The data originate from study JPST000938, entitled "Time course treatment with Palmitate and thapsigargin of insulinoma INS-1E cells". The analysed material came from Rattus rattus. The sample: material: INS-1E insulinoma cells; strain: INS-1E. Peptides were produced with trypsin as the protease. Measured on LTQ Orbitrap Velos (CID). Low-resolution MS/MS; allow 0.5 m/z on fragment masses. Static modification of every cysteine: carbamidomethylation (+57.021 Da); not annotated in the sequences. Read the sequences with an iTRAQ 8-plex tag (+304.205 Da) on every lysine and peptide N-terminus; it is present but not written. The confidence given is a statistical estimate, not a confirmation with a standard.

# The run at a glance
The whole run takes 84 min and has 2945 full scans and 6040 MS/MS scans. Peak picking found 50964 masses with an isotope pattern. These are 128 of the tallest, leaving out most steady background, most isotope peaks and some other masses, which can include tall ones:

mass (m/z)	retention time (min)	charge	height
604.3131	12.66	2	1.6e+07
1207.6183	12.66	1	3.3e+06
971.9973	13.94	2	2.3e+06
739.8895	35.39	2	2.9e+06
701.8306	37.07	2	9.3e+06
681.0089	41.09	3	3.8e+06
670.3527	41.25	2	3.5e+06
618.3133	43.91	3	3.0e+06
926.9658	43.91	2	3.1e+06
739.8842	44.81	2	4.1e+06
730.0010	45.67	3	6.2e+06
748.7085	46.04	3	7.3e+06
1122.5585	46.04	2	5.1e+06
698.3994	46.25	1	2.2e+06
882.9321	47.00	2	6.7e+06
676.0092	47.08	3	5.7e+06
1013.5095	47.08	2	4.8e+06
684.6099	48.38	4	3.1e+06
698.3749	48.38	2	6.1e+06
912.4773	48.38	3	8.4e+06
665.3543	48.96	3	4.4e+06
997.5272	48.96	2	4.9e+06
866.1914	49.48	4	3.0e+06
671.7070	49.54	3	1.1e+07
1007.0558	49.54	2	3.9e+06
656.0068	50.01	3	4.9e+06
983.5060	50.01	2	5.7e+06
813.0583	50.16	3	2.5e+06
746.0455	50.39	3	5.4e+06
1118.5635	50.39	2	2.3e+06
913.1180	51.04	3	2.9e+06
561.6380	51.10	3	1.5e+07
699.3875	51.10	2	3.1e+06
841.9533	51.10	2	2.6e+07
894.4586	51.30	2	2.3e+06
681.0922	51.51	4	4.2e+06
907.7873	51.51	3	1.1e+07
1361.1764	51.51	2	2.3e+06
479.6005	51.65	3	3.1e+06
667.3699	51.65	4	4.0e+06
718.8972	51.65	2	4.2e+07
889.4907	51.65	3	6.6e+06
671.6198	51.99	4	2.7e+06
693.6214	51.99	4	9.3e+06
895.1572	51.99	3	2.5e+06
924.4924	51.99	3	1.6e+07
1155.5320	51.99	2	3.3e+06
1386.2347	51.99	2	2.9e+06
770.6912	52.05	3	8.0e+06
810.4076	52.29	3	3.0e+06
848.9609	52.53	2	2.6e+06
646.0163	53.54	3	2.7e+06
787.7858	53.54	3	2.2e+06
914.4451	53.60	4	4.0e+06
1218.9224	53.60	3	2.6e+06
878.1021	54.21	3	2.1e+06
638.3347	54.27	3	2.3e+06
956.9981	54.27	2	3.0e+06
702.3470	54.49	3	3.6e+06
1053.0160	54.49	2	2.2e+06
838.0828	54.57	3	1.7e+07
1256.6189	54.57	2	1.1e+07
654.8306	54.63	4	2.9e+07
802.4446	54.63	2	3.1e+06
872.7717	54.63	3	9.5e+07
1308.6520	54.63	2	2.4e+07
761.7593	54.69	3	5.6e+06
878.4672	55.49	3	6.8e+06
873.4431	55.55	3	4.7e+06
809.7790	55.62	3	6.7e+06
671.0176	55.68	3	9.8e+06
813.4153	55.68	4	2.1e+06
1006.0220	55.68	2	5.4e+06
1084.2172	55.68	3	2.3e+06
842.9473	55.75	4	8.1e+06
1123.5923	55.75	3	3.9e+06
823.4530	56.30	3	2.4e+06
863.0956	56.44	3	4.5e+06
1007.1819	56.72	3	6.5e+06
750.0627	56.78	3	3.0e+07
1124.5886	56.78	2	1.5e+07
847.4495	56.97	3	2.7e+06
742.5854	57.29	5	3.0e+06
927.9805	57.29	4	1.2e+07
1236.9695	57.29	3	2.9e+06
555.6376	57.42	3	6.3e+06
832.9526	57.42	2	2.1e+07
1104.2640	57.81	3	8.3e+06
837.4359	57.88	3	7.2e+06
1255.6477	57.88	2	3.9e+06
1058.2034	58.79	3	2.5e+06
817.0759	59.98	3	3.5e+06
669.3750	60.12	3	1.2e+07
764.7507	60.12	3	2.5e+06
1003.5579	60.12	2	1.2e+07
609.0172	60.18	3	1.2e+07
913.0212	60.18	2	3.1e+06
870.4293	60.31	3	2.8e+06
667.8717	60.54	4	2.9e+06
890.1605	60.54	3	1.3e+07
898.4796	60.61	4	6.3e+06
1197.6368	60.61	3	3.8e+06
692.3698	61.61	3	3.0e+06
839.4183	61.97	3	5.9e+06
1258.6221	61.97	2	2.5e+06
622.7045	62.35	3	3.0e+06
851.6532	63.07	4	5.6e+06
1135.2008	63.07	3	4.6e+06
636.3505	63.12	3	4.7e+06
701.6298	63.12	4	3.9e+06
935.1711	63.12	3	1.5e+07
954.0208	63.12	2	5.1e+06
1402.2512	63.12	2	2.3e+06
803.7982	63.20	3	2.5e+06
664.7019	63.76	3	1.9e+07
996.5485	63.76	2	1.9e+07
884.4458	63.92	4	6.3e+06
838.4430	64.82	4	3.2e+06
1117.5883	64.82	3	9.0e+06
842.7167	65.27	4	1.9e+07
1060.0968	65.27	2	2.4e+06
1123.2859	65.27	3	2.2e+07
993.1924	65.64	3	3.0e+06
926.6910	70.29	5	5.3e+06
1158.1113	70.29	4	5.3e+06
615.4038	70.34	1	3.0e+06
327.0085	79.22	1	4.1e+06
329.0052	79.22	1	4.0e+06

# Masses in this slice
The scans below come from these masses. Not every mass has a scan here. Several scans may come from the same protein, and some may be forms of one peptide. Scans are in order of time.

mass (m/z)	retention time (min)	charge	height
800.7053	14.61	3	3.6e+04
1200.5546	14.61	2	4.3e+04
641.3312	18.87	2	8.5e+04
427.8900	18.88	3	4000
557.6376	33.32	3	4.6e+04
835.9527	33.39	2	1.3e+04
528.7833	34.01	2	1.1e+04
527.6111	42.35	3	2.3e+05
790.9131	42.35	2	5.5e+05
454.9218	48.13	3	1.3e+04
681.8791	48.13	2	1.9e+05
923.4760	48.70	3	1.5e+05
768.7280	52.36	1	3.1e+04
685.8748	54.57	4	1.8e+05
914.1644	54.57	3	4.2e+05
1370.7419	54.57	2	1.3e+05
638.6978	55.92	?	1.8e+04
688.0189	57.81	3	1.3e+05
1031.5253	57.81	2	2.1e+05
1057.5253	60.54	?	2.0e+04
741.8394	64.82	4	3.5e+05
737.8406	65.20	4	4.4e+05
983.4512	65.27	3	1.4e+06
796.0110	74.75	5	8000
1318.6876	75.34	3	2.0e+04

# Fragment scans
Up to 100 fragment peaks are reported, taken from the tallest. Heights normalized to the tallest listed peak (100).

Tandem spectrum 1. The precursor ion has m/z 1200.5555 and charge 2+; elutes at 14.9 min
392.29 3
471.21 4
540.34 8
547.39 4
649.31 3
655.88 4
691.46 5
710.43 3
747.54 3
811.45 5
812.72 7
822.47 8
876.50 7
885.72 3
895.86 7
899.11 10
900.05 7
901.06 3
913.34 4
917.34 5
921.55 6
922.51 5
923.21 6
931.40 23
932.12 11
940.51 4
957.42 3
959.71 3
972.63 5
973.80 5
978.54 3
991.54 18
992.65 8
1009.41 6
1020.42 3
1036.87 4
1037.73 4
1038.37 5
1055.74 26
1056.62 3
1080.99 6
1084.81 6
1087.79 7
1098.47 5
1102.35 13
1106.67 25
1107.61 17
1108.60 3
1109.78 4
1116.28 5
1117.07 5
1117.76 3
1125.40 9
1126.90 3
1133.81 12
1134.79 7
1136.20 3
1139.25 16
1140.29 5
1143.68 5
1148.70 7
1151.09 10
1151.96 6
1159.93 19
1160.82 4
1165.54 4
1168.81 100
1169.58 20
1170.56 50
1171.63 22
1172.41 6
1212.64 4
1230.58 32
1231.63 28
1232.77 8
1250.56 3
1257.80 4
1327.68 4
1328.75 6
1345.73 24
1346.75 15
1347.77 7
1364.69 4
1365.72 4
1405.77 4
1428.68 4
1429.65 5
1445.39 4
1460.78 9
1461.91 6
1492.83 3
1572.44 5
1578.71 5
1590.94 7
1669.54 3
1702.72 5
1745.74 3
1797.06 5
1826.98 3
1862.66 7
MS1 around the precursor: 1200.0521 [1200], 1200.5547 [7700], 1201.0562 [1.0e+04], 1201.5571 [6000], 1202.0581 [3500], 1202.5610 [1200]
Potential peptides: {"SM[Oxidation]GSQEDDSGNKPSSYS": "very high"}
Source protein: COP9 signalosome complex subunit 3 (Cops3, Q68FW9, Rattus norvegicus)
Identified fragments:
m/z 1170.56: b(8)+
m/z 1230.58: y(9)+
m/z 1231.63: y(9)+ iso1
m/z 1055.74: b(7)+
m/z 1345.73: y(10)+
m/z 931.40: y(15)++ or b(12)++
m/z 1171.63: b(8)+ iso1
m/z 1139.25: b(16)-H2O++
m/z 1346.75: y(10)+ iso1
m/z 1460.78: y(11)+
m/z 540.34: y(5)+
m/z 1461.91: y(11)+ iso1
m/z 1328.75: y(10)-NH3+
m/z 811.45: b(5)+
m/z 1143.68: y(8)+
m/z 972.63: y(6)+
m/z 940.51: b(6)+
m/z 1212.64: y(9)-H2O+
m/z 1428.68: b(11)+
m/z 1327.68: y(10)-H2O+
m/z 392.29: b(1)+
m/z 1056.62: b(7)+ iso1

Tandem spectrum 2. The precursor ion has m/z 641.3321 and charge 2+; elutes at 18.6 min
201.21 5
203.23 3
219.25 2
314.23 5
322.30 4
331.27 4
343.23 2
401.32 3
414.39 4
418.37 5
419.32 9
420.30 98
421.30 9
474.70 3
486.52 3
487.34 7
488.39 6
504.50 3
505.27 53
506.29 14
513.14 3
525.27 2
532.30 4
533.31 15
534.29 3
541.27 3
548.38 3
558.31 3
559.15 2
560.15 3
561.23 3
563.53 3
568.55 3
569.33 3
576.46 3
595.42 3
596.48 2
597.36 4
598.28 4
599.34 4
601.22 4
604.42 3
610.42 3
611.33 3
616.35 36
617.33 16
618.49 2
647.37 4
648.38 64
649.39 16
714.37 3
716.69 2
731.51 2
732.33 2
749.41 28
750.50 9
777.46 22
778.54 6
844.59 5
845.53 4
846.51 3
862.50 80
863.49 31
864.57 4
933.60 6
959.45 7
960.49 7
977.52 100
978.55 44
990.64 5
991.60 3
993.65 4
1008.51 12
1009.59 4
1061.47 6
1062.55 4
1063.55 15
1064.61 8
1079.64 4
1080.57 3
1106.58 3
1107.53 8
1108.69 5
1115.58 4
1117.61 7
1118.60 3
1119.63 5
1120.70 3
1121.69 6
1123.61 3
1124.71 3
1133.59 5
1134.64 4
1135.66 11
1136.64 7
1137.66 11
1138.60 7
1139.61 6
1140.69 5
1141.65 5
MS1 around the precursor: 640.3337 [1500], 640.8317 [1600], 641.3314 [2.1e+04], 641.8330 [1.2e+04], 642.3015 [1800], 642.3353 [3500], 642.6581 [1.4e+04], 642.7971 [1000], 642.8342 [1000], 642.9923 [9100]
Potential peptides: {"DLDESSGVR": "very high"}
Source protein: E3 ubiquitin-protein ligase KCMF1 (Kcmf1, B2RZ97, Rattus norvegicus)
Identified fragments:
m/z 420.30: b(1)+
m/z 862.50: y(8)+
m/z 648.38: b(3)+
m/z 505.27: y(5)+
m/z 863.49: y(8)+ iso1
m/z 749.41: y(7)+
m/z 777.46: b(4)+
m/z 649.39: b(3)+ iso1
m/z 533.31: b(2)+
m/z 506.29: y(5)+ iso1
m/z 1008.51: b(7)+
m/z 750.50: y(7)+ iso1
m/z 421.30: b(1)+ iso1
m/z 1107.53: b(8)+
m/z 487.34: y(5)-H2O+
m/z 778.54: b(4)+ iso1
m/z 1108.69: b(8)+ iso1
m/z 314.23: y(3)-NH3+
m/z 418.37: y(4)+
m/z 1009.59: b(7)+ iso1
m/z 331.27: y(3)+
m/z 534.29: b(2)+ iso1
m/z 732.33: y(7)-NH3+

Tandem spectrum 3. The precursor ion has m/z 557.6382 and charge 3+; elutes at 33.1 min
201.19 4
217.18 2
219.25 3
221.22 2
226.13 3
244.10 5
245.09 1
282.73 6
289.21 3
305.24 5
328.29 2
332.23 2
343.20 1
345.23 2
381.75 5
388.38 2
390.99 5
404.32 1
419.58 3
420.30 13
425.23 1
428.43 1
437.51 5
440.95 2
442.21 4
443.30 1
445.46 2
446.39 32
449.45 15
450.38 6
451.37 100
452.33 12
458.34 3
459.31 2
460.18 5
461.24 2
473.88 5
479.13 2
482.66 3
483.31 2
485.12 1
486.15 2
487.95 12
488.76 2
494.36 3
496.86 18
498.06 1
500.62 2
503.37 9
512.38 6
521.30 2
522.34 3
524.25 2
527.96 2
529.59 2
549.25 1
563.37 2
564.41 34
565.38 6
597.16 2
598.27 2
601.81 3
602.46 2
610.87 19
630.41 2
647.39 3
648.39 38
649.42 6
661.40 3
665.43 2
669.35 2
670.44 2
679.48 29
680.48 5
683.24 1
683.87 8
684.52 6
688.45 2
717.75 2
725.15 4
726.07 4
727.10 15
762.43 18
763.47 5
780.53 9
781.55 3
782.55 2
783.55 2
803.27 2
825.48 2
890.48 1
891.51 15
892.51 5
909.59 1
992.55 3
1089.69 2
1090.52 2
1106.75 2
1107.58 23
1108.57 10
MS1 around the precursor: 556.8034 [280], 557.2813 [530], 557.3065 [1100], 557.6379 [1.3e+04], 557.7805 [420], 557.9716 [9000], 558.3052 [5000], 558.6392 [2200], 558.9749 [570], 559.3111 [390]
Potential peptides: {"DEVNETDLK": "very high"}
Source protein: Amino acid transporter heavy chain SLC3A2 (Slc3a2, Q794F9, Rattus norvegicus)
Identified fragments:
m/z 451.37: y(1)+
m/z 648.39: b(3)+
m/z 564.41: y(2)+
m/z 446.39: b(5)++
m/z 679.48: y(3)+
m/z 1107.58: b(7)+
m/z 610.87: b(8)++
m/z 762.43: b(4)+
m/z 496.86: b(6)++
m/z 891.51: b(5)+
m/z 420.30: b(1)+
m/z 452.33: y(1)+ iso1
m/z 487.95: b(6)-H2O++
m/z 1108.57: b(7)+ iso1
m/z 503.37: y(6)-H2O++
m/z 780.53: y(4)+
m/z 649.42: b(3)+ iso1
m/z 565.38: y(2)+ iso1
m/z 512.38: y(6)++
m/z 282.73: y(2)++
m/z 390.99: y(4)++
m/z 680.48: y(3)+ iso1
m/z 781.55: y(4)+ iso1
m/z 992.55: b(6)+
m/z 521.30: a(2)+

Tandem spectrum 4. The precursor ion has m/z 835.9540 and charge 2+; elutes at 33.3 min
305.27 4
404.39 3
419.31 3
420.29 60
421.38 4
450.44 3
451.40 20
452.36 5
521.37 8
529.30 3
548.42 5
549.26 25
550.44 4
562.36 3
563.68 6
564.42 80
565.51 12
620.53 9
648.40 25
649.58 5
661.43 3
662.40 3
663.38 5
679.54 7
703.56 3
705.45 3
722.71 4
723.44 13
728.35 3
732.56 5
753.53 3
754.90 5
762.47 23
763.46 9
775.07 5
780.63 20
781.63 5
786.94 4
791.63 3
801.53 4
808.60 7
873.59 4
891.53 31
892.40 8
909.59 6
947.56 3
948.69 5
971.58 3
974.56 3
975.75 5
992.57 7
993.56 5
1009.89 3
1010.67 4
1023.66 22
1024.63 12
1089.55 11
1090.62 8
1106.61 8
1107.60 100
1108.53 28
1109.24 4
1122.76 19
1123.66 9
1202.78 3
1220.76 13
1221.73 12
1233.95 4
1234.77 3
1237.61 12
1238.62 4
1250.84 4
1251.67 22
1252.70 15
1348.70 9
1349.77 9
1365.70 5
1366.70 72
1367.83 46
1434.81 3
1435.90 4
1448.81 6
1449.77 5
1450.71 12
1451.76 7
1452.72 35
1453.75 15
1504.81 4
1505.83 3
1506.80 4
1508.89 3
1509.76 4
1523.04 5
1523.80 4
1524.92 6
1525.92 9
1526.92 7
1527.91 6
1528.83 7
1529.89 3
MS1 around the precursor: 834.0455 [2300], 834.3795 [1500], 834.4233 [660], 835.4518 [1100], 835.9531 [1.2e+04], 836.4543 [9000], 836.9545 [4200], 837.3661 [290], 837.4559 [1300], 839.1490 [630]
Same neutral mass as scan 3, in a different charge state and at about the same time. Recurring here: that scan's b(4)+, b(5)+, b(6)+, b(7)+, y(1)+, y(2)+, y(3)+ and y(4)+.
Potential peptides: {"DEVNETDLK": "very high"}
Source protein: Amino acid transporter heavy chain SLC3A2 (Slc3a2, Q794F9, Rattus norvegicus)
Identified fragments:
m/z 1107.60: b(7)+
m/z 564.42: y(2)+
m/z 420.29: b(1)+
m/z 891.53: b(5)+
m/z 1108.53: b(7)+ iso1
m/z 648.40: b(3)+
m/z 549.26: b(2)+
m/z 762.47: b(4)+
m/z 1023.66: y(6)+
m/z 1251.67: y(8)+
m/z 780.63: y(4)+
m/z 451.40: y(1)+
m/z 1122.76: y(7)+
m/z 1252.70: y(8)+ iso1
m/z 1220.76: b(8)+
m/z 565.51: y(2)+ iso1
m/z 1221.73: b(8)+ iso1
m/z 1024.63: y(6)+ iso1
m/z 1089.55: b(7)-H2O+
m/z 763.46: b(4)+ iso1
m/z 1123.66: y(7)+ iso1
m/z 620.53: a(3)+
m/z 892.40: b(5)+ iso1
m/z 1090.62: b(7)-H2O+ iso1
m/z 521.37: a(2)+
m/z 679.54: y(3)+
m/z 992.57: b(6)+
m/z 909.59: y(5)+
m/z 649.58: b(3)+ iso1
m/z 781.63: y(4)+ iso1
m/z 452.36: y(1)+ iso1
m/z 993.56: b(6)+ iso1
m/z 550.44: b(2)+ iso1
m/z 873.59: b(5)-H2O+
m/z 421.38: b(1)+ iso1
m/z 661.43: y(3)-H2O+
m/z 974.56: b(6)-H2O+

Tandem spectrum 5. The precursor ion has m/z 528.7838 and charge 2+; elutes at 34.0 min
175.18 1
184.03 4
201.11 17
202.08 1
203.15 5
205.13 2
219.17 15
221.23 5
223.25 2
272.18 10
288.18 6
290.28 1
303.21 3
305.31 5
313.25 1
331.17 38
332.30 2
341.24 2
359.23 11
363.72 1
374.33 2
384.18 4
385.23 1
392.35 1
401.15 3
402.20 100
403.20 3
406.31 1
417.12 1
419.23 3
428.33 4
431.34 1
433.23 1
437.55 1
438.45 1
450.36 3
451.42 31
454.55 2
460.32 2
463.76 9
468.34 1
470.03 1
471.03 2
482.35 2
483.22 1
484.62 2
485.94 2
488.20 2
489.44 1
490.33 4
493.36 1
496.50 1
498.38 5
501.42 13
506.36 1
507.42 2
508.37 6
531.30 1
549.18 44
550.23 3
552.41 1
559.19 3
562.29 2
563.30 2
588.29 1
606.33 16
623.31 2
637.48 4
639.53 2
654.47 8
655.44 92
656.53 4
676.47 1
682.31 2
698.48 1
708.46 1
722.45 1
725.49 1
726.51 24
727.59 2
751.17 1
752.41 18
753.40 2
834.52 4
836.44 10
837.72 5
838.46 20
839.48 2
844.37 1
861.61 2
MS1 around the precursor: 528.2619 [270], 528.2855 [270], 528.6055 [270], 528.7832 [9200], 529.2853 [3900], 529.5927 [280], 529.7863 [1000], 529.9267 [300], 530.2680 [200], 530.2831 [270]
Potential peptides: unknown

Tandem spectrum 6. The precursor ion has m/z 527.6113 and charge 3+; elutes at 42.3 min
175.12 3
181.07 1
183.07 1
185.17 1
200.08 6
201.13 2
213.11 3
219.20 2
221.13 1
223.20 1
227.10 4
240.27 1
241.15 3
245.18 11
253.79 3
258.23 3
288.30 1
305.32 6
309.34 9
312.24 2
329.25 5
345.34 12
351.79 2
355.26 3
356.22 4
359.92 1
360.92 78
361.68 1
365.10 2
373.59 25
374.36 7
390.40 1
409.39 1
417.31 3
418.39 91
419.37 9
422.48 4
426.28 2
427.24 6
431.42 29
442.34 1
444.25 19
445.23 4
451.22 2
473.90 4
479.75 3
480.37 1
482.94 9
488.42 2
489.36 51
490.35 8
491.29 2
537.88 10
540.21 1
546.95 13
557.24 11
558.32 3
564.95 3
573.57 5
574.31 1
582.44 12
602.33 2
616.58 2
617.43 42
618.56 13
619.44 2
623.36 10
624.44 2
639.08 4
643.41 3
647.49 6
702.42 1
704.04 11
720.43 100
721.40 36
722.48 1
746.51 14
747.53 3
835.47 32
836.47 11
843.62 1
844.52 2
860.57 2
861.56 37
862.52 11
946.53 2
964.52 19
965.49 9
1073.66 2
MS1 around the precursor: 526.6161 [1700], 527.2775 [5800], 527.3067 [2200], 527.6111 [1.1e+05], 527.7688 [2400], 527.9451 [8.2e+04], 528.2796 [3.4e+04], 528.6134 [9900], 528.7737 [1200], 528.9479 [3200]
Potential peptides: {"LAQEDPDYGLR": "very high"}
Source protein: Catalase (Cat, P04762, Rattus norvegicus)
Identified fragments:
m/z 720.43: y(6)+
m/z 418.39: b(1)+ or y(7)++
m/z 360.92: y(6)++
m/z 489.36: b(2)+
m/z 617.43: b(3)+
m/z 861.56: b(5)+
m/z 721.40: y(6)+ iso1
m/z 835.47: y(7)+
m/z 431.42: b(5)++
m/z 964.52: y(8)+
m/z 746.51: b(4)+
m/z 618.56: b(3)+ iso1
m/z 546.95: y(9)++
m/z 345.34: y(3)+
m/z 582.44: y(10)++
m/z 704.04: b(10)++
m/z 836.47: y(7)+ iso1
m/z 862.52: b(5)+ iso1
m/z 623.36: y(5)+
m/z 965.49: y(8)+ iso1
m/z 309.34: b(3)++
m/z 482.94: y(8)++
m/z 647.49: b(9)++
m/z 175.12: y(1)+
m/z 747.53: b(4)+ iso1
m/z 1073.66: b(7)+
m/z 844.52: b(5)-NH3+
m/z 624.44: y(5)+ iso1

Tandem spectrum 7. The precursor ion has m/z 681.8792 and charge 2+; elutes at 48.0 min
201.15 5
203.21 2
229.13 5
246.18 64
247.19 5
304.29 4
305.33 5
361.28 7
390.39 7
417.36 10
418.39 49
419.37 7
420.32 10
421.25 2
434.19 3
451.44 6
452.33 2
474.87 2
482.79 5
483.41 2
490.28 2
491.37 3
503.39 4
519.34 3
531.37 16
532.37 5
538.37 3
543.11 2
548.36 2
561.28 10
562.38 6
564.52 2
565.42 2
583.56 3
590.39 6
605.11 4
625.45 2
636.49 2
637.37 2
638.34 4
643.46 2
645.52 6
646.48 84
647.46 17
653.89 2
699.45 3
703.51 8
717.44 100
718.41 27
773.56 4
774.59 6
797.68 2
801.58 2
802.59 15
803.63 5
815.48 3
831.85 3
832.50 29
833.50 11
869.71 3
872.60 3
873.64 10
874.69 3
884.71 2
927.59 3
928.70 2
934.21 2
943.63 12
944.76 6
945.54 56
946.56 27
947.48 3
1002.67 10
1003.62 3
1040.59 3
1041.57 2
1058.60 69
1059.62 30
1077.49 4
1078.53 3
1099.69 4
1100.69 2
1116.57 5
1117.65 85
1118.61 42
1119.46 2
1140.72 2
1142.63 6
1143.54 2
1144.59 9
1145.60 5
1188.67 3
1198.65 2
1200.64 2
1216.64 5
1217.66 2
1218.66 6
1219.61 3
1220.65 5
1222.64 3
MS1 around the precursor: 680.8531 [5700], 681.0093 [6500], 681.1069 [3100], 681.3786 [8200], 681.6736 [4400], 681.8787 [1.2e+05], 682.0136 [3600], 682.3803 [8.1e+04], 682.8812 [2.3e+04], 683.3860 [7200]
Potential peptides: {"LLDGVAEDAR": "very high"}
Source protein: Polycystin-2 (Pkd2, A6K5R6, Rattus norvegicus)
Identified fragments:
m/z 717.44: y(7)+
m/z 1117.65: b(8)+
m/z 646.48: b(3)+
m/z 246.18: y(2)+
m/z 945.54: y(9)+
m/z 418.39: b(1)+
m/z 1118.61: b(8)+ iso1
m/z 832.50: y(8)+
m/z 718.41: y(7)+ iso1
m/z 946.56: y(9)+ iso1
m/z 647.46: b(3)+ iso1
m/z 531.37: b(2)+
m/z 802.59: b(5)+
m/z 833.50: y(8)+ iso1
m/z 873.64: b(6)+
m/z 561.28: y(5)+
m/z 1002.67: b(7)+
m/z 703.51: b(4)+
m/z 390.39: a(1)+
m/z 361.28: y(3)+
m/z 419.37: b(1)+ iso1
m/z 774.59: a(5)+
m/z 803.63: b(5)+ iso1
m/z 532.37: b(2)+ iso1
m/z 503.39: a(2)+
m/z 1099.69: b(8)-H2O+
m/z 1188.67: b(9)+
m/z 1003.62: b(7)+ iso1
m/z 874.69: b(6)+ iso1
m/z 815.48: y(8)-NH3+
m/z 927.59: y(9)-H2O+
m/z 699.45: y(7)-H2O+
m/z 643.46: y(6)-NH3+
m/z 1100.69: b(8)-H2O+ iso1
m/z 490.28: y(4)+
m/z 928.70: y(9)-H2O+ iso1

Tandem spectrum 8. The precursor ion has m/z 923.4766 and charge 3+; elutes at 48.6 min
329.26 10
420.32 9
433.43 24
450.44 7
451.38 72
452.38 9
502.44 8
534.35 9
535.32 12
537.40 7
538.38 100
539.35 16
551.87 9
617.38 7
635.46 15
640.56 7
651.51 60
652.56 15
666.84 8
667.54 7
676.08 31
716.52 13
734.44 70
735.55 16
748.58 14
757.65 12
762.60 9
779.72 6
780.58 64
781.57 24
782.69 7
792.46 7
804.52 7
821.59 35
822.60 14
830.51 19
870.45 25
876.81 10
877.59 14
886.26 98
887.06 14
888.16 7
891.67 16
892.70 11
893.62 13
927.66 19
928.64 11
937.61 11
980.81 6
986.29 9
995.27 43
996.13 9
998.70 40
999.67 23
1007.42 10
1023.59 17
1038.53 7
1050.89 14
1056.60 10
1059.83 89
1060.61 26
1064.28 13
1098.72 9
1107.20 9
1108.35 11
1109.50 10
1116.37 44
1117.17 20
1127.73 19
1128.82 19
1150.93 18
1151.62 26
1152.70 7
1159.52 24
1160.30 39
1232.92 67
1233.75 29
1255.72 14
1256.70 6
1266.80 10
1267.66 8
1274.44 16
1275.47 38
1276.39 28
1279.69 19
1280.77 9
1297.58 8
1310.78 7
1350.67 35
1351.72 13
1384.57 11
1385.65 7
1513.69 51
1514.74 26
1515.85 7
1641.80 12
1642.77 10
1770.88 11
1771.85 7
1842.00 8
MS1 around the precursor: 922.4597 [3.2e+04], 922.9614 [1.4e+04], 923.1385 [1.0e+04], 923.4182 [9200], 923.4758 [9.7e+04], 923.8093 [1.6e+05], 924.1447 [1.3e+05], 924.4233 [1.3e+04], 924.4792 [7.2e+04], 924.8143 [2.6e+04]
Potential peptides: {"QTTVSN[Deamidated]SQQAYQEAFEISK": "moderate"}
Source protein: 14-3-3 protein beta/alpha (Ywhab, P35213, Rattus norvegicus), if the peptide is right
Identified fragments:
m/z 538.38: y(2)+
m/z 886.26: b(13)++
m/z 1059.83: b(16)++
m/z 451.38: y(1)+
m/z 734.44: b(4)+
m/z 780.58: y(4)+
m/z 651.51: y(3)+
m/z 1513.69: b(11)+
m/z 1116.37: b(17)++
m/z 995.27: b(15)++
m/z 998.70: y(6)+
m/z 1350.67: b(10)+
m/z 821.59: b(5)+ or b(12)++
m/z 676.08: b(10)++
m/z 1514.74: b(11)+ iso1
m/z 1151.62: b(8)+
m/z 433.43: b(1)+
m/z 781.57: y(4)+ iso1
m/z 999.67: y(6)+ iso1
m/z 927.66: y(5)+
m/z 1279.69: b(9)+
m/z 1127.73: y(7)+
m/z 1023.59: b(7)+
m/z 735.55: b(4)+ iso1
m/z 539.35: y(2)+ iso1
m/z 652.56: y(3)+ iso1
m/z 635.46: b(3)+
m/z 748.58: b(11)-H2O++
m/z 1255.72: y(8)+
m/z 716.52: b(4)-H2O+
m/z 1351.72: b(10)+ iso1
m/z 1641.80: b(12)+
m/z 757.65: b(11)++
m/z 1770.88: b(13)+
m/z 928.64: y(5)+ iso1
m/z 1642.77: b(12)+ iso1
m/z 762.60: y(4)-H2O+
m/z 452.38: y(1)+ iso1
m/z 1280.77: b(9)+ iso1
m/z 534.35: b(2)+
m/z 1107.20: b(17)-H2O++
m/z 986.29: b(15)-H2O++
m/z 1842.00: b(14)+
m/z 1771.85: b(13)+ iso1
m/z 640.56: b(9)++
m/z 617.38: b(3)-H2O+
m/z 1152.70: b(8)+ iso1
m/z 804.52: b(5)-NH3+
m/z 980.81: y(6)-H2O+
m/z 1256.70: y(8)+ iso1

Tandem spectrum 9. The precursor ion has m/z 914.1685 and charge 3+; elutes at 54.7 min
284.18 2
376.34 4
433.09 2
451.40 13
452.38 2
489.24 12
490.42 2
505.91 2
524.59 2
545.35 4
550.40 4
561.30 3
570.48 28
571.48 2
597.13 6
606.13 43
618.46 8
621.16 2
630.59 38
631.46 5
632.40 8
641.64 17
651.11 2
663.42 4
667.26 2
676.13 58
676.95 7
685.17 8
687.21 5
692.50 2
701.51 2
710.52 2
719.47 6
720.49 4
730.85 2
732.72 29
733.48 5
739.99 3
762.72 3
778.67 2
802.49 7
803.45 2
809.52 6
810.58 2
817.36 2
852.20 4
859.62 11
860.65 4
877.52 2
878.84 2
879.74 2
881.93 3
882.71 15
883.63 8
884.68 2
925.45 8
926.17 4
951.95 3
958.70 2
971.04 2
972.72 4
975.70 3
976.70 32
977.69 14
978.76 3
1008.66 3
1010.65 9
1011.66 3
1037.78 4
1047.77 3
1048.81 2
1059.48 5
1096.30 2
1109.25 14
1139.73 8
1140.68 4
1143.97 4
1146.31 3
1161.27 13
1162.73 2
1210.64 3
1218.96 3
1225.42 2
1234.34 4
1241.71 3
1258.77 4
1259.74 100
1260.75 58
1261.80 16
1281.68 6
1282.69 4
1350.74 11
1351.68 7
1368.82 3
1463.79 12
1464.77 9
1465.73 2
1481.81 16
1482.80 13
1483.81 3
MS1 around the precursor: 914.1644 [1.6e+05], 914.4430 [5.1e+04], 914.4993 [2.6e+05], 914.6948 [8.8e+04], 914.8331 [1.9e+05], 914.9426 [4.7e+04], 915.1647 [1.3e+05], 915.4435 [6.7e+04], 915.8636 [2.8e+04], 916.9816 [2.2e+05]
Potential peptides: {"AIETYQEAASLPDAPTDLVK": "very high"}
Source protein: Aspartate-beta-hydroxylase (Asph, A0ABK0M848, Rattus norvegicus)
Identified fragments:
m/z 1259.74: y(9)+
m/z 676.13: b(10)-H2O++
m/z 1260.75: y(9)+ iso1
m/z 606.13: b(8)++
m/z 630.59: y(9)++
m/z 976.70: y(6)+
m/z 732.72: b(11)-H2O++
m/z 570.48: b(7)++
m/z 641.64: b(9)++
m/z 1481.81: b(11)+
m/z 882.71: b(5)+
m/z 977.69: y(6)+ iso1
m/z 1482.80: b(11)+ iso1
m/z 451.40: y(1)+
m/z 1463.79: b(11)-H2O+
m/z 489.24: y(6)++ or b(2)+
m/z 1350.74: b(10)-H2O+
m/z 1464.77: b(11)-H2O+ iso1
m/z 1010.65: b(6)+
m/z 618.46: b(3)+
m/z 883.63: b(5)+ iso1
m/z 1139.73: b(7)+
m/z 1351.68: b(10)-H2O+ iso1
m/z 1281.68: b(9)+
m/z 719.47: b(4)+
m/z 550.40: y(2)+
m/z 1282.69: b(9)+ iso1
m/z 376.34: b(1)+
m/z 1140.68: b(7)+ iso1
m/z 1210.64: b(8)+
m/z 1368.82: b(10)+
m/z 1047.77: y(7)+
m/z 778.67: y(4)+
m/z 1162.73: y(8)+
m/z 958.70: y(6)-H2O+
m/z 701.51: b(4)-H2O+
m/z 452.38: y(1)+ iso1

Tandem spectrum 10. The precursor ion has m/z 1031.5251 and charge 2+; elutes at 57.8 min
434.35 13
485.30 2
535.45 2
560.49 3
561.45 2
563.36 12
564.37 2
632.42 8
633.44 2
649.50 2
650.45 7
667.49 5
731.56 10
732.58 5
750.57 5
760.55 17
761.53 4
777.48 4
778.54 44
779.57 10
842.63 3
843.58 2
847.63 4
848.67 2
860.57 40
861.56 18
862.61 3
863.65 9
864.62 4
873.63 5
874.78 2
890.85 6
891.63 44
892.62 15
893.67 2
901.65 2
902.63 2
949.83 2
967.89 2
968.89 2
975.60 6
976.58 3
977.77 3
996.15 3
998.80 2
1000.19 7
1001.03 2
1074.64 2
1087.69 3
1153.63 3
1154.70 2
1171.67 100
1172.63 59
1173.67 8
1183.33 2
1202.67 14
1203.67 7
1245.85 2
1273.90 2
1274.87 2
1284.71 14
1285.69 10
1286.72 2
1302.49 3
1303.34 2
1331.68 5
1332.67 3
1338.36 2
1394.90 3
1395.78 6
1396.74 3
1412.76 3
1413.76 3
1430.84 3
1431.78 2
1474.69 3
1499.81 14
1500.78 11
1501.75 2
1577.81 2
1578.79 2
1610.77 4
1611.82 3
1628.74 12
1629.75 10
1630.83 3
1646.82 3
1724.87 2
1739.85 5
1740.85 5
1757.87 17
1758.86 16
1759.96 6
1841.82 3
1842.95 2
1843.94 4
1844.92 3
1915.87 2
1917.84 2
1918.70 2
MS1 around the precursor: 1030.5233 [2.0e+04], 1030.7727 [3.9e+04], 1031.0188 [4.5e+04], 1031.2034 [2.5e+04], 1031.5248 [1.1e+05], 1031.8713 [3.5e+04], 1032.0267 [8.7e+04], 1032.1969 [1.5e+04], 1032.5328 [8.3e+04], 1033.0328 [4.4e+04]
Potential peptides: {"EESQIPVDEVFFYR": "very high"}
Source protein: CCAAT/enhancer-binding protein zeta (Cebpz, D3ZNU1, Rattus norvegicus)
Identified fragments:
m/z 1171.67: y(9)+
m/z 1172.63: y(9)+ iso1
m/z 891.63: b(5)+
m/z 778.54: b(4)+
m/z 860.57: y(6)+
m/z 861.56: y(6)+ iso1
m/z 760.55: b(4)-H2O+
m/z 892.62: b(5)+ iso1
m/z 1499.81: y(12)+
m/z 1202.67: b(8)+
m/z 1284.71: y(10)+
m/z 434.35: b(1)+
m/z 1628.74: y(13)+
m/z 563.36: b(2)+
m/z 1500.78: y(12)+ iso1
m/z 731.56: y(5)+
m/z 779.57: b(4)+ iso1
m/z 1285.69: y(10)+ iso1
m/z 1629.75: y(13)+ iso1
m/z 863.65: a(5)+
m/z 1203.67: b(8)+ iso1
m/z 650.45: b(3)+
m/z 975.60: y(7)+
m/z 1395.78: y(11)-NH3+
m/z 732.58: y(5)+ iso1
m/z 1331.68: b(9)+
m/z 873.63: b(5)-H2O+
m/z 1610.77: y(13)-H2O+
m/z 1430.84: b(10)+
m/z 976.58: y(7)+ iso1
m/z 1087.69: b(7)+
m/z 1396.74: y(11)-NH3+ iso1
m/z 1153.63: y(9)-H2O+
m/z 1332.67: b(9)+ iso1
m/z 1577.81: b(11)+
m/z 535.45: a(2)+
m/z 1431.78: b(10)+ iso1
m/z 485.30: y(3)+
m/z 564.37: b(2)+ iso1
m/z 874.78: b(5)-H2O+ iso1
m/z 1724.87: b(12)+
m/z 1074.64: y(8)+
m/z 1578.79: b(11)+ iso1

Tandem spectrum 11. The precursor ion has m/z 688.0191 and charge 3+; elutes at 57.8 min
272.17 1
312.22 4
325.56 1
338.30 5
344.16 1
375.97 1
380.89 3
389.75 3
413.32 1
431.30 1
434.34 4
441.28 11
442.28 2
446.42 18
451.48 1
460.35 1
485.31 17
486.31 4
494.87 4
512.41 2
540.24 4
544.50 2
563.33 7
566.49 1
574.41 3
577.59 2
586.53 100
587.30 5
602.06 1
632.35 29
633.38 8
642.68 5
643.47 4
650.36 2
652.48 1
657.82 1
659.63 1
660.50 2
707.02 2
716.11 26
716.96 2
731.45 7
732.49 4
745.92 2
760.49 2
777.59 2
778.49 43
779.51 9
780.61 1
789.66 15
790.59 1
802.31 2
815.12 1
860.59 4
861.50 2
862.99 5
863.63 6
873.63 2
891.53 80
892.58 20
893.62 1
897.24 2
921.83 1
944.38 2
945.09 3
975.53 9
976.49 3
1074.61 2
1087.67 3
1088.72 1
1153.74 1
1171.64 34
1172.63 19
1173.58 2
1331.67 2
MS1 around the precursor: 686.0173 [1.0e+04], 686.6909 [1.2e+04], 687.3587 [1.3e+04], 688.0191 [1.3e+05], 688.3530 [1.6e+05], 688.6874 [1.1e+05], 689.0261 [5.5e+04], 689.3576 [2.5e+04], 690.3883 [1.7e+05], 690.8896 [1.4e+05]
Same neutral mass as scan 10, at another charge and at about the same time. Recurring here: that scan's b(7)+, b(9)+, y(3)+, y(5)+, y(6)+, y(7)+, y(8)+ and y(9)+.
Potential peptides: {"EESQIPVDEVFFYR": "very high"}
Source protein: CCAAT/enhancer-binding protein zeta (Cebpz, D3ZNU1, Rattus norvegicus)
Identified fragments:
m/z 586.53: y(9)++
m/z 891.53: b(5)+
m/z 778.49: b(4)+
m/z 1171.64: y(9)+
m/z 632.35: y(4)+
m/z 716.11: b(10)++
m/z 892.58: b(5)+ iso1
m/z 1172.63: y(9)+ iso1
m/z 446.42: b(5)++
m/z 485.31: y(3)+
m/z 789.66: b(11)++
m/z 975.53: y(7)+
m/z 779.51: b(4)+ iso1
m/z 633.38: y(4)+ iso1
m/z 563.33: b(2)+
m/z 731.45: y(5)+
m/z 338.30: y(2)+
m/z 862.99: b(12)++
m/z 434.34: b(1)+
m/z 486.31: y(3)+ iso1
m/z 732.49: y(5)+ iso1
m/z 860.59: y(6)+
m/z 976.49: y(7)+ iso1
m/z 1087.67: b(7)+
m/z 544.50: b(7)++
m/z 650.36: b(3)+
m/z 1331.67: b(9)+
m/z 861.50: y(6)+ iso1
m/z 1074.61: y(8)+
m/z 1088.72: b(7)+ iso1

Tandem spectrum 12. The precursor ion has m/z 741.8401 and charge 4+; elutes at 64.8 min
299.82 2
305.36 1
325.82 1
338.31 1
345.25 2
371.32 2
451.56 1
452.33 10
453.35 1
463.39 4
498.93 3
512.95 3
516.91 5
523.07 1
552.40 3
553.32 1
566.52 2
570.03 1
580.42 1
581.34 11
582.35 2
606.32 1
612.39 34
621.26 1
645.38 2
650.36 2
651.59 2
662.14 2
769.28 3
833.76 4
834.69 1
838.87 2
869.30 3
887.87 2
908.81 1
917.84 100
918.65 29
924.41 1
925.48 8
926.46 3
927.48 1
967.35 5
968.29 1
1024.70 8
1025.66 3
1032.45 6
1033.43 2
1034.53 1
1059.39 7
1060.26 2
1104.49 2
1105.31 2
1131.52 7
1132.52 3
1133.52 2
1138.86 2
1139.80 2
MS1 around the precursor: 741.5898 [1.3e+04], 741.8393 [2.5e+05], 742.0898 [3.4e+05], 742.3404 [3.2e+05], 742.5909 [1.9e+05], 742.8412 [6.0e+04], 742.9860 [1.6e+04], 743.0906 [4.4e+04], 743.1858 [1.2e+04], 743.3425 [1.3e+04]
Potential peptides: unidentified

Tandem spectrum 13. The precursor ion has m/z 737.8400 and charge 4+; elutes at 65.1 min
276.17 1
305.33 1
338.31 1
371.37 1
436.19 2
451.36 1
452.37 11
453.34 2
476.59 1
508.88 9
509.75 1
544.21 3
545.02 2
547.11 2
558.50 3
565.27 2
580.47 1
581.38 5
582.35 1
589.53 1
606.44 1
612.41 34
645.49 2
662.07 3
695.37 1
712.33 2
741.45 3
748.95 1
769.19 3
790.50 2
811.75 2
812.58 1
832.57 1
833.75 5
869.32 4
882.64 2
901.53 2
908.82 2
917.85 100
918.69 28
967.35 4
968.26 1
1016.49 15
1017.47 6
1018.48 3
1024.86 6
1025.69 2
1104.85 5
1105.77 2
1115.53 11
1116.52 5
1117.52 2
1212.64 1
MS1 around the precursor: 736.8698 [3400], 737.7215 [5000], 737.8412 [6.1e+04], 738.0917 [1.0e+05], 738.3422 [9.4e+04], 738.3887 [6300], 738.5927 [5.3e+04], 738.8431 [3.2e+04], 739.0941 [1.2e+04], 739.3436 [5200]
Potential peptides: {"M[Oxidation]ECCDVPAETLYDVLHDIEYR": "very high"}
Source protein: StAR-related lipid transfer domain containing 10 (Stard10, Q5BJN1, Rattus norvegicus)
Identified fragments:
m/z 917.85: y(15)++
m/z 612.41: y(15)+++
m/z 1016.49: b(5)+
m/z 452.37: b(1)+
m/z 1115.53: b(6)+
m/z 508.88: b(5)++
m/z 1024.86: y(17)++
m/z 1017.47: b(5)+ iso1
m/z 1104.85: y(18)++
m/z 581.38: b(2)+
m/z 1116.52: b(6)+ iso1
m/z 833.75: y(13)++
m/z 869.32: y(14)++
m/z 967.35: y(16)++
m/z 741.45: b(3)+
m/z 662.07: y(10)++
m/z 769.19: y(12)++
m/z 453.34: b(1)+ iso1
m/z 582.35: b(2)+ iso1

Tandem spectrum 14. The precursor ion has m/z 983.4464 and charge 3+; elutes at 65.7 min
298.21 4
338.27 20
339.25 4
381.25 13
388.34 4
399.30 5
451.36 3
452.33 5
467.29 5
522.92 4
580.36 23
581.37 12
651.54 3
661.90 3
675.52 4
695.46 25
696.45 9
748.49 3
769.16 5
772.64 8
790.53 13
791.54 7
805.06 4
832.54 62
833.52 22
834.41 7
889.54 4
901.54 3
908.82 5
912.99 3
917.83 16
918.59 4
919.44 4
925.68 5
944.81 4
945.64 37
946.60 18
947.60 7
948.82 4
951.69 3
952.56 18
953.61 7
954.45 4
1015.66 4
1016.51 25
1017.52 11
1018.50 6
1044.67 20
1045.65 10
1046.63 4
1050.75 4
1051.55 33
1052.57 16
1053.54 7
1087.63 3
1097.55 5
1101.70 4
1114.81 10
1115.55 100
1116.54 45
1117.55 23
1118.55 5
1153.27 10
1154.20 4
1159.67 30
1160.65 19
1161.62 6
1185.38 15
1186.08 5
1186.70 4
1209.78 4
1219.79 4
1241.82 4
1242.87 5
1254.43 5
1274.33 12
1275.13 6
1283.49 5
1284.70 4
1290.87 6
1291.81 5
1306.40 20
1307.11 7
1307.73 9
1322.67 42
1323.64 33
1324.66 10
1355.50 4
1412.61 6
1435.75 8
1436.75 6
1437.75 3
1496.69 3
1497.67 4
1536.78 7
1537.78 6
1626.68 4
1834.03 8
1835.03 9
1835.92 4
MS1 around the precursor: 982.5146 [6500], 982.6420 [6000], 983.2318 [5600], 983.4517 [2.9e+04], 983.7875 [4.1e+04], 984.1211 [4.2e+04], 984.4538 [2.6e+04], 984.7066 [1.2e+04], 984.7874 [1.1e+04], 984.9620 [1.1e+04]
The same neutral mass as scan 13, in a different charge state. Shared peaks include scan 13's b(1)+, b(5)+, b(6)+, y(10)++, y(12)++ and y(15)++.
Potential peptides: {"M[Oxidation]ECCDVPAETLYDVLHDIEYR": "very high"}
Source protein: StAR-related lipid transfer domain containing 10 (Stard10, Q5BJN1, Rattus norvegicus)
Identified fragments:
m/z 1115.55: b(6)+
m/z 832.54: y(6)+
m/z 1116.54: b(6)+ iso1
m/z 1322.67: y(10)+
m/z 945.64: y(7)+
m/z 1323.64: y(10)+ iso1
m/z 1159.67: y(9)+
m/z 1016.51: b(5)+
m/z 695.46: y(5)+
m/z 580.36: y(4)+ or y(9)++
m/z 1306.40: b(19)++
m/z 338.27: y(2)+
m/z 1044.67: y(8)+
m/z 1160.65: y(9)+ iso1
m/z 946.60: y(7)+ iso1
m/z 917.83: y(15)++
m/z 1185.38: b(17)++
m/z 1017.52: b(5)+ iso1
m/z 1045.65: y(8)+ iso1
m/z 1835.03: y(15)+ iso1
m/z 696.45: y(5)+ iso1
m/z 1435.75: y(11)+
m/z 1834.03: y(15)+
m/z 1536.78: y(12)+
m/z 1412.61: b(9)+
m/z 1436.75: y(11)+ iso1
m/z 1537.78: y(12)+ iso1
m/z 452.33: b(1)+
m/z 467.29: y(3)+
m/z 1097.55: b(6)-H2O+
m/z 769.16: y(12)++
m/z 522.92: y(8)++
m/z 1241.82: b(18)++
m/z 805.06: b(11)-H2O++
m/z 1626.68: b(11)+
m/z 901.54: b(4)+
m/z 661.90: y(10)++
m/z 748.49: b(10)-H2O++

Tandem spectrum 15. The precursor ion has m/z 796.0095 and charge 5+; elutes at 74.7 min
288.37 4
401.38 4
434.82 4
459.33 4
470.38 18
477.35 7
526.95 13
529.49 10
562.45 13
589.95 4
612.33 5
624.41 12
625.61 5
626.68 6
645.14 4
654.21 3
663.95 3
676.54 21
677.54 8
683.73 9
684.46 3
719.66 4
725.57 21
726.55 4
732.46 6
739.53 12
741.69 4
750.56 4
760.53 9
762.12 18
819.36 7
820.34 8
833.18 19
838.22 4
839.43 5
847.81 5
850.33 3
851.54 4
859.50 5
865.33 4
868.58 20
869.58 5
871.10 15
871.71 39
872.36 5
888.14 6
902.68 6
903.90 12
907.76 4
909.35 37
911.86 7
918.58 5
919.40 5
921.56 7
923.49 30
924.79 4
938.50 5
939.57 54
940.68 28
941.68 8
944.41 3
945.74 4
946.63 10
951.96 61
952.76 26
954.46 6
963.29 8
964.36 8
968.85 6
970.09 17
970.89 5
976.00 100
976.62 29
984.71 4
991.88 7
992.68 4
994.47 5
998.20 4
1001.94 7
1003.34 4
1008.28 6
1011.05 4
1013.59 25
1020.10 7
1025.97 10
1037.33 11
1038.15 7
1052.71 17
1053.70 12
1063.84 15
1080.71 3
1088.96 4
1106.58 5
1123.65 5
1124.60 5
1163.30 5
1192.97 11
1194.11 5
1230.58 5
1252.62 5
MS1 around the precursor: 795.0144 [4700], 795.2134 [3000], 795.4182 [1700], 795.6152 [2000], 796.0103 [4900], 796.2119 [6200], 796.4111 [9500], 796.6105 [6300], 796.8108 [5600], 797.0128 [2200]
Potential peptides: {"TAFDEAIAELDTLNEESYKDSTLIM[Oxidation]QLLR with a sodium ion in place of a proton (+21.982 Da); the site is not settled": "high"}
Source protein: 14-3-3 protein beta/alpha (Ywhab, P35213, Rattus norvegicus)
Identified fragments:
m/z 951.96: y(21)+++
m/z 939.57: b(6)+
m/z 940.68: b(6)+ iso1
m/z 1013.59: y(23)+++
m/z 676.54: y(5)+
m/z 868.58: b(5)+
m/z 833.18: y(18)+++
m/z 470.38: b(6)++
m/z 1052.71: b(7)+
m/z 562.45: b(8)++
m/z 526.95: b(7)++
m/z 624.41: b(3)+
m/z 1053.70: b(7)+ iso1
m/z 739.53: b(4)+
m/z 1037.33: y(24)+++
m/z 529.49: y(4)+
m/z 683.73: b(10)++
m/z 677.54: y(5)+ iso1
m/z 477.35: b(2)+
m/z 921.56: b(6)-H2O+
m/z 902.68: y(7)+
m/z 1123.65: b(8)+
m/z 869.58: b(5)+ iso1
m/z 288.37: y(2)+
m/z 401.38: y(3)+

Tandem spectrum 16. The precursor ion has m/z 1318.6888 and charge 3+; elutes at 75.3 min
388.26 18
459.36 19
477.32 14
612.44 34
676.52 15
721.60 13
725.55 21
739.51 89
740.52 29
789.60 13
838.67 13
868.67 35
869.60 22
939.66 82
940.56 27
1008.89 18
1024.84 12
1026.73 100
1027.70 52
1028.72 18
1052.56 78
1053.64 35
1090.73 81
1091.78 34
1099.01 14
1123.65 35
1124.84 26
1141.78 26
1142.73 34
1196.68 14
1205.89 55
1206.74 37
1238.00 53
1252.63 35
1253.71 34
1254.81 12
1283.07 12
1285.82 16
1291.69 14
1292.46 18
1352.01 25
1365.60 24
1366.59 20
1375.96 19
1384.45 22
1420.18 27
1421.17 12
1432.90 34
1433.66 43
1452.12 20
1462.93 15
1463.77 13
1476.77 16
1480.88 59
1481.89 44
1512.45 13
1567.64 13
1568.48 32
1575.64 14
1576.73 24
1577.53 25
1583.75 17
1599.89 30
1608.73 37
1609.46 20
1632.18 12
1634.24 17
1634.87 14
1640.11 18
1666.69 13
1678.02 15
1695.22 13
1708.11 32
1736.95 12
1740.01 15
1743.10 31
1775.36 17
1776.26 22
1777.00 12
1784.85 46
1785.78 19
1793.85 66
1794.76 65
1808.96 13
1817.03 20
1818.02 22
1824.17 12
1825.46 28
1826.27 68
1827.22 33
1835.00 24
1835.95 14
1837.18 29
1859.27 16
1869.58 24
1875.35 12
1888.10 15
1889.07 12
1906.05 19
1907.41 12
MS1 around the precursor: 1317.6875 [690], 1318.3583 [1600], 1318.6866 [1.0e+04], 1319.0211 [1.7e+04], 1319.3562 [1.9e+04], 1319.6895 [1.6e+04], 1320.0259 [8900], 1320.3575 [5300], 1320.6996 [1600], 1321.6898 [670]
Against scan 15, the neutral mass is about 21.97 Da lighter. Shared peaks include that scan's b(2)+, b(4)+, b(5)+, b(6)+, b(7)+, b(8)+ and y(5)+.
Potential peptides: {"TAFDEAIAELDTLNEESYKDSTLIM[Oxidation]QLLR": "very high"}
Source protein: 14-3-3 protein beta/alpha (Ywhab, P35213, Rattus norvegicus)
Identified fragments:
m/z 739.51: b(4)+
m/z 939.66: b(6)+
m/z 1090.73: y(9)+
m/z 1052.56: b(7)+
m/z 1480.88: b(11)+
m/z 1205.89: y(10)+
m/z 1238.00: y(18)++
m/z 1481.89: b(11)+ iso1
m/z 1206.74: y(10)+ iso1
m/z 1608.73: y(25)++
m/z 1252.63: b(9)+
m/z 1123.65: b(8)+
m/z 868.67: b(5)+
m/z 1053.64: b(7)+ iso1
m/z 1091.78: y(9)+ iso1
m/z 1432.90: b(20)++
m/z 1253.71: b(9)+ iso1
m/z 740.52: b(4)+ iso1
m/z 940.56: b(6)+ iso1
m/z 1124.84: b(8)+ iso1
m/z 1352.01: y(20)++
m/z 869.60: b(5)+ iso1
m/z 1452.12: y(22)++
m/z 459.36: b(2)-H2O+
m/z 1640.11: b(24)++
m/z 1583.75: b(23)++
m/z 1775.36: y(28)++
m/z 1888.10: y(13)+
m/z 1462.93: b(11)-H2O+
m/z 676.52: y(5)+
m/z 477.32: b(2)+
m/z 789.60: y(6)+
m/z 1808.96: b(14)+
m/z 1463.77: b(11)-H2O+ iso1
m/z 1889.07: y(13)+ iso1

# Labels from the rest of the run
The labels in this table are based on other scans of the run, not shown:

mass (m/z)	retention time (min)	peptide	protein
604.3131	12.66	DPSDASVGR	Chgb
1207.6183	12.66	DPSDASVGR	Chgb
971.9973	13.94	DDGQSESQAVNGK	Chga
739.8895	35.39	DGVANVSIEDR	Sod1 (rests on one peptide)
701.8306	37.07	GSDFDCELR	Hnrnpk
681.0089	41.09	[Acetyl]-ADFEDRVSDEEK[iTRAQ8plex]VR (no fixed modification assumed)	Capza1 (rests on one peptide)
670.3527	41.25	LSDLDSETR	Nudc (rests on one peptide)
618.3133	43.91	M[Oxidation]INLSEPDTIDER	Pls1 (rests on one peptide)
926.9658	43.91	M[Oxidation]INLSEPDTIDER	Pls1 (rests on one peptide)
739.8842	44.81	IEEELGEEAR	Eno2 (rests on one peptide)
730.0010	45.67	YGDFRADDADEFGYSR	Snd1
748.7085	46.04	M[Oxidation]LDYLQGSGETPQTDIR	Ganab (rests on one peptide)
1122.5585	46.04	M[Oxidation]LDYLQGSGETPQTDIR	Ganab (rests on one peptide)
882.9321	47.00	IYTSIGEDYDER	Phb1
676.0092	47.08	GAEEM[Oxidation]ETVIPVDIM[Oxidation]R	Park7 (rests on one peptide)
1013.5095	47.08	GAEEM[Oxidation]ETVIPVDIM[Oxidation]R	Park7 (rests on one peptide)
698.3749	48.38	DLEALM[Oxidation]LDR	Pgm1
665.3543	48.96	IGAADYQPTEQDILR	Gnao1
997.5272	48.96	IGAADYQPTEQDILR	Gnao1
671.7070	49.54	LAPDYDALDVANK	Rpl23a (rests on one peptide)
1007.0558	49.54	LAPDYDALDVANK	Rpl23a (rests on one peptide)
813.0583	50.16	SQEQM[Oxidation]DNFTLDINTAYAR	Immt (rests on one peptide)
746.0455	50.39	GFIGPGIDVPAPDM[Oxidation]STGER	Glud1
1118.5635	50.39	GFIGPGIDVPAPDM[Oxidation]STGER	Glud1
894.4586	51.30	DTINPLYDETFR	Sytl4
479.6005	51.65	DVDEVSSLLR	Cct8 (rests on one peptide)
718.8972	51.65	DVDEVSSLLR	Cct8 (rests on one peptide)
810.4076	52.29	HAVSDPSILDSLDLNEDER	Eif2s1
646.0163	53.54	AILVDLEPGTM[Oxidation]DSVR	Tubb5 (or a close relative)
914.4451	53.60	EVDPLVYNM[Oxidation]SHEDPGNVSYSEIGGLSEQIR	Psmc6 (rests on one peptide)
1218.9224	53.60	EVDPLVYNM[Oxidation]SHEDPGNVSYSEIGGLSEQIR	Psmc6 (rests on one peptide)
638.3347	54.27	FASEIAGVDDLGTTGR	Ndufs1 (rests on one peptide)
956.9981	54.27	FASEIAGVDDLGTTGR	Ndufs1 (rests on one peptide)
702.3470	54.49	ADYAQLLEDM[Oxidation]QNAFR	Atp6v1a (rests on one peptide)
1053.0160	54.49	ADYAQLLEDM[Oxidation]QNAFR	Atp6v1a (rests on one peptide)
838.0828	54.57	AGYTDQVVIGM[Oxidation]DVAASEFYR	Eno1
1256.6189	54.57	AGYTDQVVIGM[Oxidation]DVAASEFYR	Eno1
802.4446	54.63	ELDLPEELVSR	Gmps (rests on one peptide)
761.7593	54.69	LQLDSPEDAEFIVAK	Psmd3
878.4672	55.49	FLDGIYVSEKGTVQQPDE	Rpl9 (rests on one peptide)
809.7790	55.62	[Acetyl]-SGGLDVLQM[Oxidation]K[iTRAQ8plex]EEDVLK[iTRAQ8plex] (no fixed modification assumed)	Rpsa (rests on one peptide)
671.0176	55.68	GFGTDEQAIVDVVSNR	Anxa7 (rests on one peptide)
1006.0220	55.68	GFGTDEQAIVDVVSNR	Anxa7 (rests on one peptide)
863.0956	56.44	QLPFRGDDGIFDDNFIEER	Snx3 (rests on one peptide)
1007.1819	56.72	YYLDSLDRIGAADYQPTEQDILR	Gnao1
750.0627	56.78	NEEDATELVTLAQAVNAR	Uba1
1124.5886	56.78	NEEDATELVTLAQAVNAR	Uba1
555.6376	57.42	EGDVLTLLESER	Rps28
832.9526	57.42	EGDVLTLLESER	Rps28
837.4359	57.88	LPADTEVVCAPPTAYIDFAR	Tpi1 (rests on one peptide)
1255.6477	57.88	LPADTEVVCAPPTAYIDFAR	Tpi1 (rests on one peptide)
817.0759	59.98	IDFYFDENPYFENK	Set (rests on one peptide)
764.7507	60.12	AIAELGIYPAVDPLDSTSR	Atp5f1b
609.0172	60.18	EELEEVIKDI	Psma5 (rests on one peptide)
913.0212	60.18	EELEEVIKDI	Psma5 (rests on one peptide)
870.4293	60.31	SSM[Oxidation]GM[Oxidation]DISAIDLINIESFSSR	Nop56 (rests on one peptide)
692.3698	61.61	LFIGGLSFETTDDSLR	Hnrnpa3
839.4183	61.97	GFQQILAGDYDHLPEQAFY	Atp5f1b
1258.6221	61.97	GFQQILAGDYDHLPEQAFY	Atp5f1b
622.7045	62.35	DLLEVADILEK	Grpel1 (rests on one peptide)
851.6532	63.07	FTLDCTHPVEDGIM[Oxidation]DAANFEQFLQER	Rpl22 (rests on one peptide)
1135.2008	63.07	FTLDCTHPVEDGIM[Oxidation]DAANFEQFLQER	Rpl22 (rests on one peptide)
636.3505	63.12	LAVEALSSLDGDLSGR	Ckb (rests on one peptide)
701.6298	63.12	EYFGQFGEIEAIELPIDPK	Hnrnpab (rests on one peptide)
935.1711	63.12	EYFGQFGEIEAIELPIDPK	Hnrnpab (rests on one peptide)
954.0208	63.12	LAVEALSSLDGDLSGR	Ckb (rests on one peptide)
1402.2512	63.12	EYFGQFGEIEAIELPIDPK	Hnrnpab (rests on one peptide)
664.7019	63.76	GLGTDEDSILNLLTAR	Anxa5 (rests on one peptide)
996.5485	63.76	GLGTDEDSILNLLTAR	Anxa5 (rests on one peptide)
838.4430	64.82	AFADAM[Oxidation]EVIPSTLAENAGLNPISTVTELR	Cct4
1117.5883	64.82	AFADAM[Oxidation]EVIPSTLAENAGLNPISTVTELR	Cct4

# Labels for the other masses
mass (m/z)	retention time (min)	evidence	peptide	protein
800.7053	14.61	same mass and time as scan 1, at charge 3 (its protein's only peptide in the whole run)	SM[Oxidation]GSQEDDSGNKPSSYS	Cops3 (rests on one peptide)
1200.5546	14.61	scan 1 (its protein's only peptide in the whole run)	SM[Oxidation]GSQEDDSGNKPSSYS	Cops3 (rests on one peptide)
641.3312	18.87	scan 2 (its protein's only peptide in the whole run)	DLDESSGVR	Kcmf1 (rests on one peptide)
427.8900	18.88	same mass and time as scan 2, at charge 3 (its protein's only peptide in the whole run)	DLDESSGVR	Kcmf1 (rests on one peptide)
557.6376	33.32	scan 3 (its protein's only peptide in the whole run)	DEVNETDLK	Slc3a2 (rests on one peptide)
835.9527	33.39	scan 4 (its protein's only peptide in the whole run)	DEVNETDLK	Slc3a2 (rests on one peptide)
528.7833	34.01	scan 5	unassigned	-
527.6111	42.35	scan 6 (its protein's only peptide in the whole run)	LAQEDPDYGLR	Cat (rests on one peptide)
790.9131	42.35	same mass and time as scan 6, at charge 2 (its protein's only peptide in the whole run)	LAQEDPDYGLR	Cat (rests on one peptide)
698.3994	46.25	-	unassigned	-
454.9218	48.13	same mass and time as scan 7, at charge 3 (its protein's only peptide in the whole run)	LLDGVAEDAR	Pkd2 (rests on one peptide)
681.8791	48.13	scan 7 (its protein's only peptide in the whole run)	LLDGVAEDAR	Pkd2 (rests on one peptide)
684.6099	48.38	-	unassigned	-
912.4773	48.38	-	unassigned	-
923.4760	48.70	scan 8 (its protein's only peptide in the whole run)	QTTVSN[Deamidated]SQQAYQEAFEISK (uncertain)	Ywhab, if the peptide is right (rests on one peptide)
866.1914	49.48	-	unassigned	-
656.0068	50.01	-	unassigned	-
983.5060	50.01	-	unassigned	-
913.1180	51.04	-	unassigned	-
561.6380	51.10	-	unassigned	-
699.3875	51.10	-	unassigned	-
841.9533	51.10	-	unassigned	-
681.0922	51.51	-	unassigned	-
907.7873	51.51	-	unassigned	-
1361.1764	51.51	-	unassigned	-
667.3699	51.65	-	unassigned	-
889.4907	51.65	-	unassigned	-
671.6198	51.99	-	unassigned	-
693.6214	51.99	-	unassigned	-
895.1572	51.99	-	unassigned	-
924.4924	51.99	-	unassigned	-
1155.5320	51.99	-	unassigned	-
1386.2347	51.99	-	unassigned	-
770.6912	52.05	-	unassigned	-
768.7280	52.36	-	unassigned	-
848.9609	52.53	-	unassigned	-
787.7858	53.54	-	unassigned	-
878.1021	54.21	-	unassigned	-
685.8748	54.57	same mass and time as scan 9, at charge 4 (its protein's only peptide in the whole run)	AIETYQEAASLPDAPTDLVK	Asph (rests on one peptide)
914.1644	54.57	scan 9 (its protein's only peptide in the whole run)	AIETYQEAASLPDAPTDLVK	Asph (rests on one peptide)
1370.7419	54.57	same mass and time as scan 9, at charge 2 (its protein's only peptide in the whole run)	AIETYQEAASLPDAPTDLVK	Asph (rests on one peptide)
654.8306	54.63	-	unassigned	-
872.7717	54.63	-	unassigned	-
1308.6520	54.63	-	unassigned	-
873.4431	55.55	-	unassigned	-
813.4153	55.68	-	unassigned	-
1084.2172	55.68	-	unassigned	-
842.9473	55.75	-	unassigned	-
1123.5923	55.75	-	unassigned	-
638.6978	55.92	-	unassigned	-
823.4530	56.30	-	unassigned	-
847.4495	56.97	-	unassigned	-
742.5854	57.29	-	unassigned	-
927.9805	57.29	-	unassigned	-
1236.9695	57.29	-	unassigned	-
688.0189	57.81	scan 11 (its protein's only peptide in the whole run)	EESQIPVDEVFFYR	Cebpz (rests on one peptide)
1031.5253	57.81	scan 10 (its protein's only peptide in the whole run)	EESQIPVDEVFFYR	Cebpz (rests on one peptide)
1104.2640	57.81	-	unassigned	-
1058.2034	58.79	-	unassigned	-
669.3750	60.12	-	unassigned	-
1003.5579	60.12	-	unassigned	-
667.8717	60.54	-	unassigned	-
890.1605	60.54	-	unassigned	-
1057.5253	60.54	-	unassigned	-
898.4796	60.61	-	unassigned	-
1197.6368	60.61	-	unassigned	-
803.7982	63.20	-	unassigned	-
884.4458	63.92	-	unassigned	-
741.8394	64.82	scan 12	unassigned	-
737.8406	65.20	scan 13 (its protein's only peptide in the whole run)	M[Oxidation]ECCDVPAETLYDVLHDIEYR	Stard10 (rests on one peptide)
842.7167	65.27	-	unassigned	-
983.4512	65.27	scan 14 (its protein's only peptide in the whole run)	M[Oxidation]ECCDVPAETLYDVLHDIEYR	Stard10 (rests on one peptide)
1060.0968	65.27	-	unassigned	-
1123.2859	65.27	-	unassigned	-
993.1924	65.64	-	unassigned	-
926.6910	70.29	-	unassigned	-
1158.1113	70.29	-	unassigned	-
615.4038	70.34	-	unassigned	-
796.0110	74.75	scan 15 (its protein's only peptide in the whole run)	TAFDEAIAELDTLNEESYKDSTLIM[Oxidation]QLLR and a sodium ion in place of a proton (+21.982 Da), position not fixed by the fragments	Ywhab (rests on one peptide)
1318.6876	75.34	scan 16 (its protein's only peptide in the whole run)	TAFDEAIAELDTLNEESYKDSTLIM[Oxidation]QLLR	Ywhab (rests on one peptide)
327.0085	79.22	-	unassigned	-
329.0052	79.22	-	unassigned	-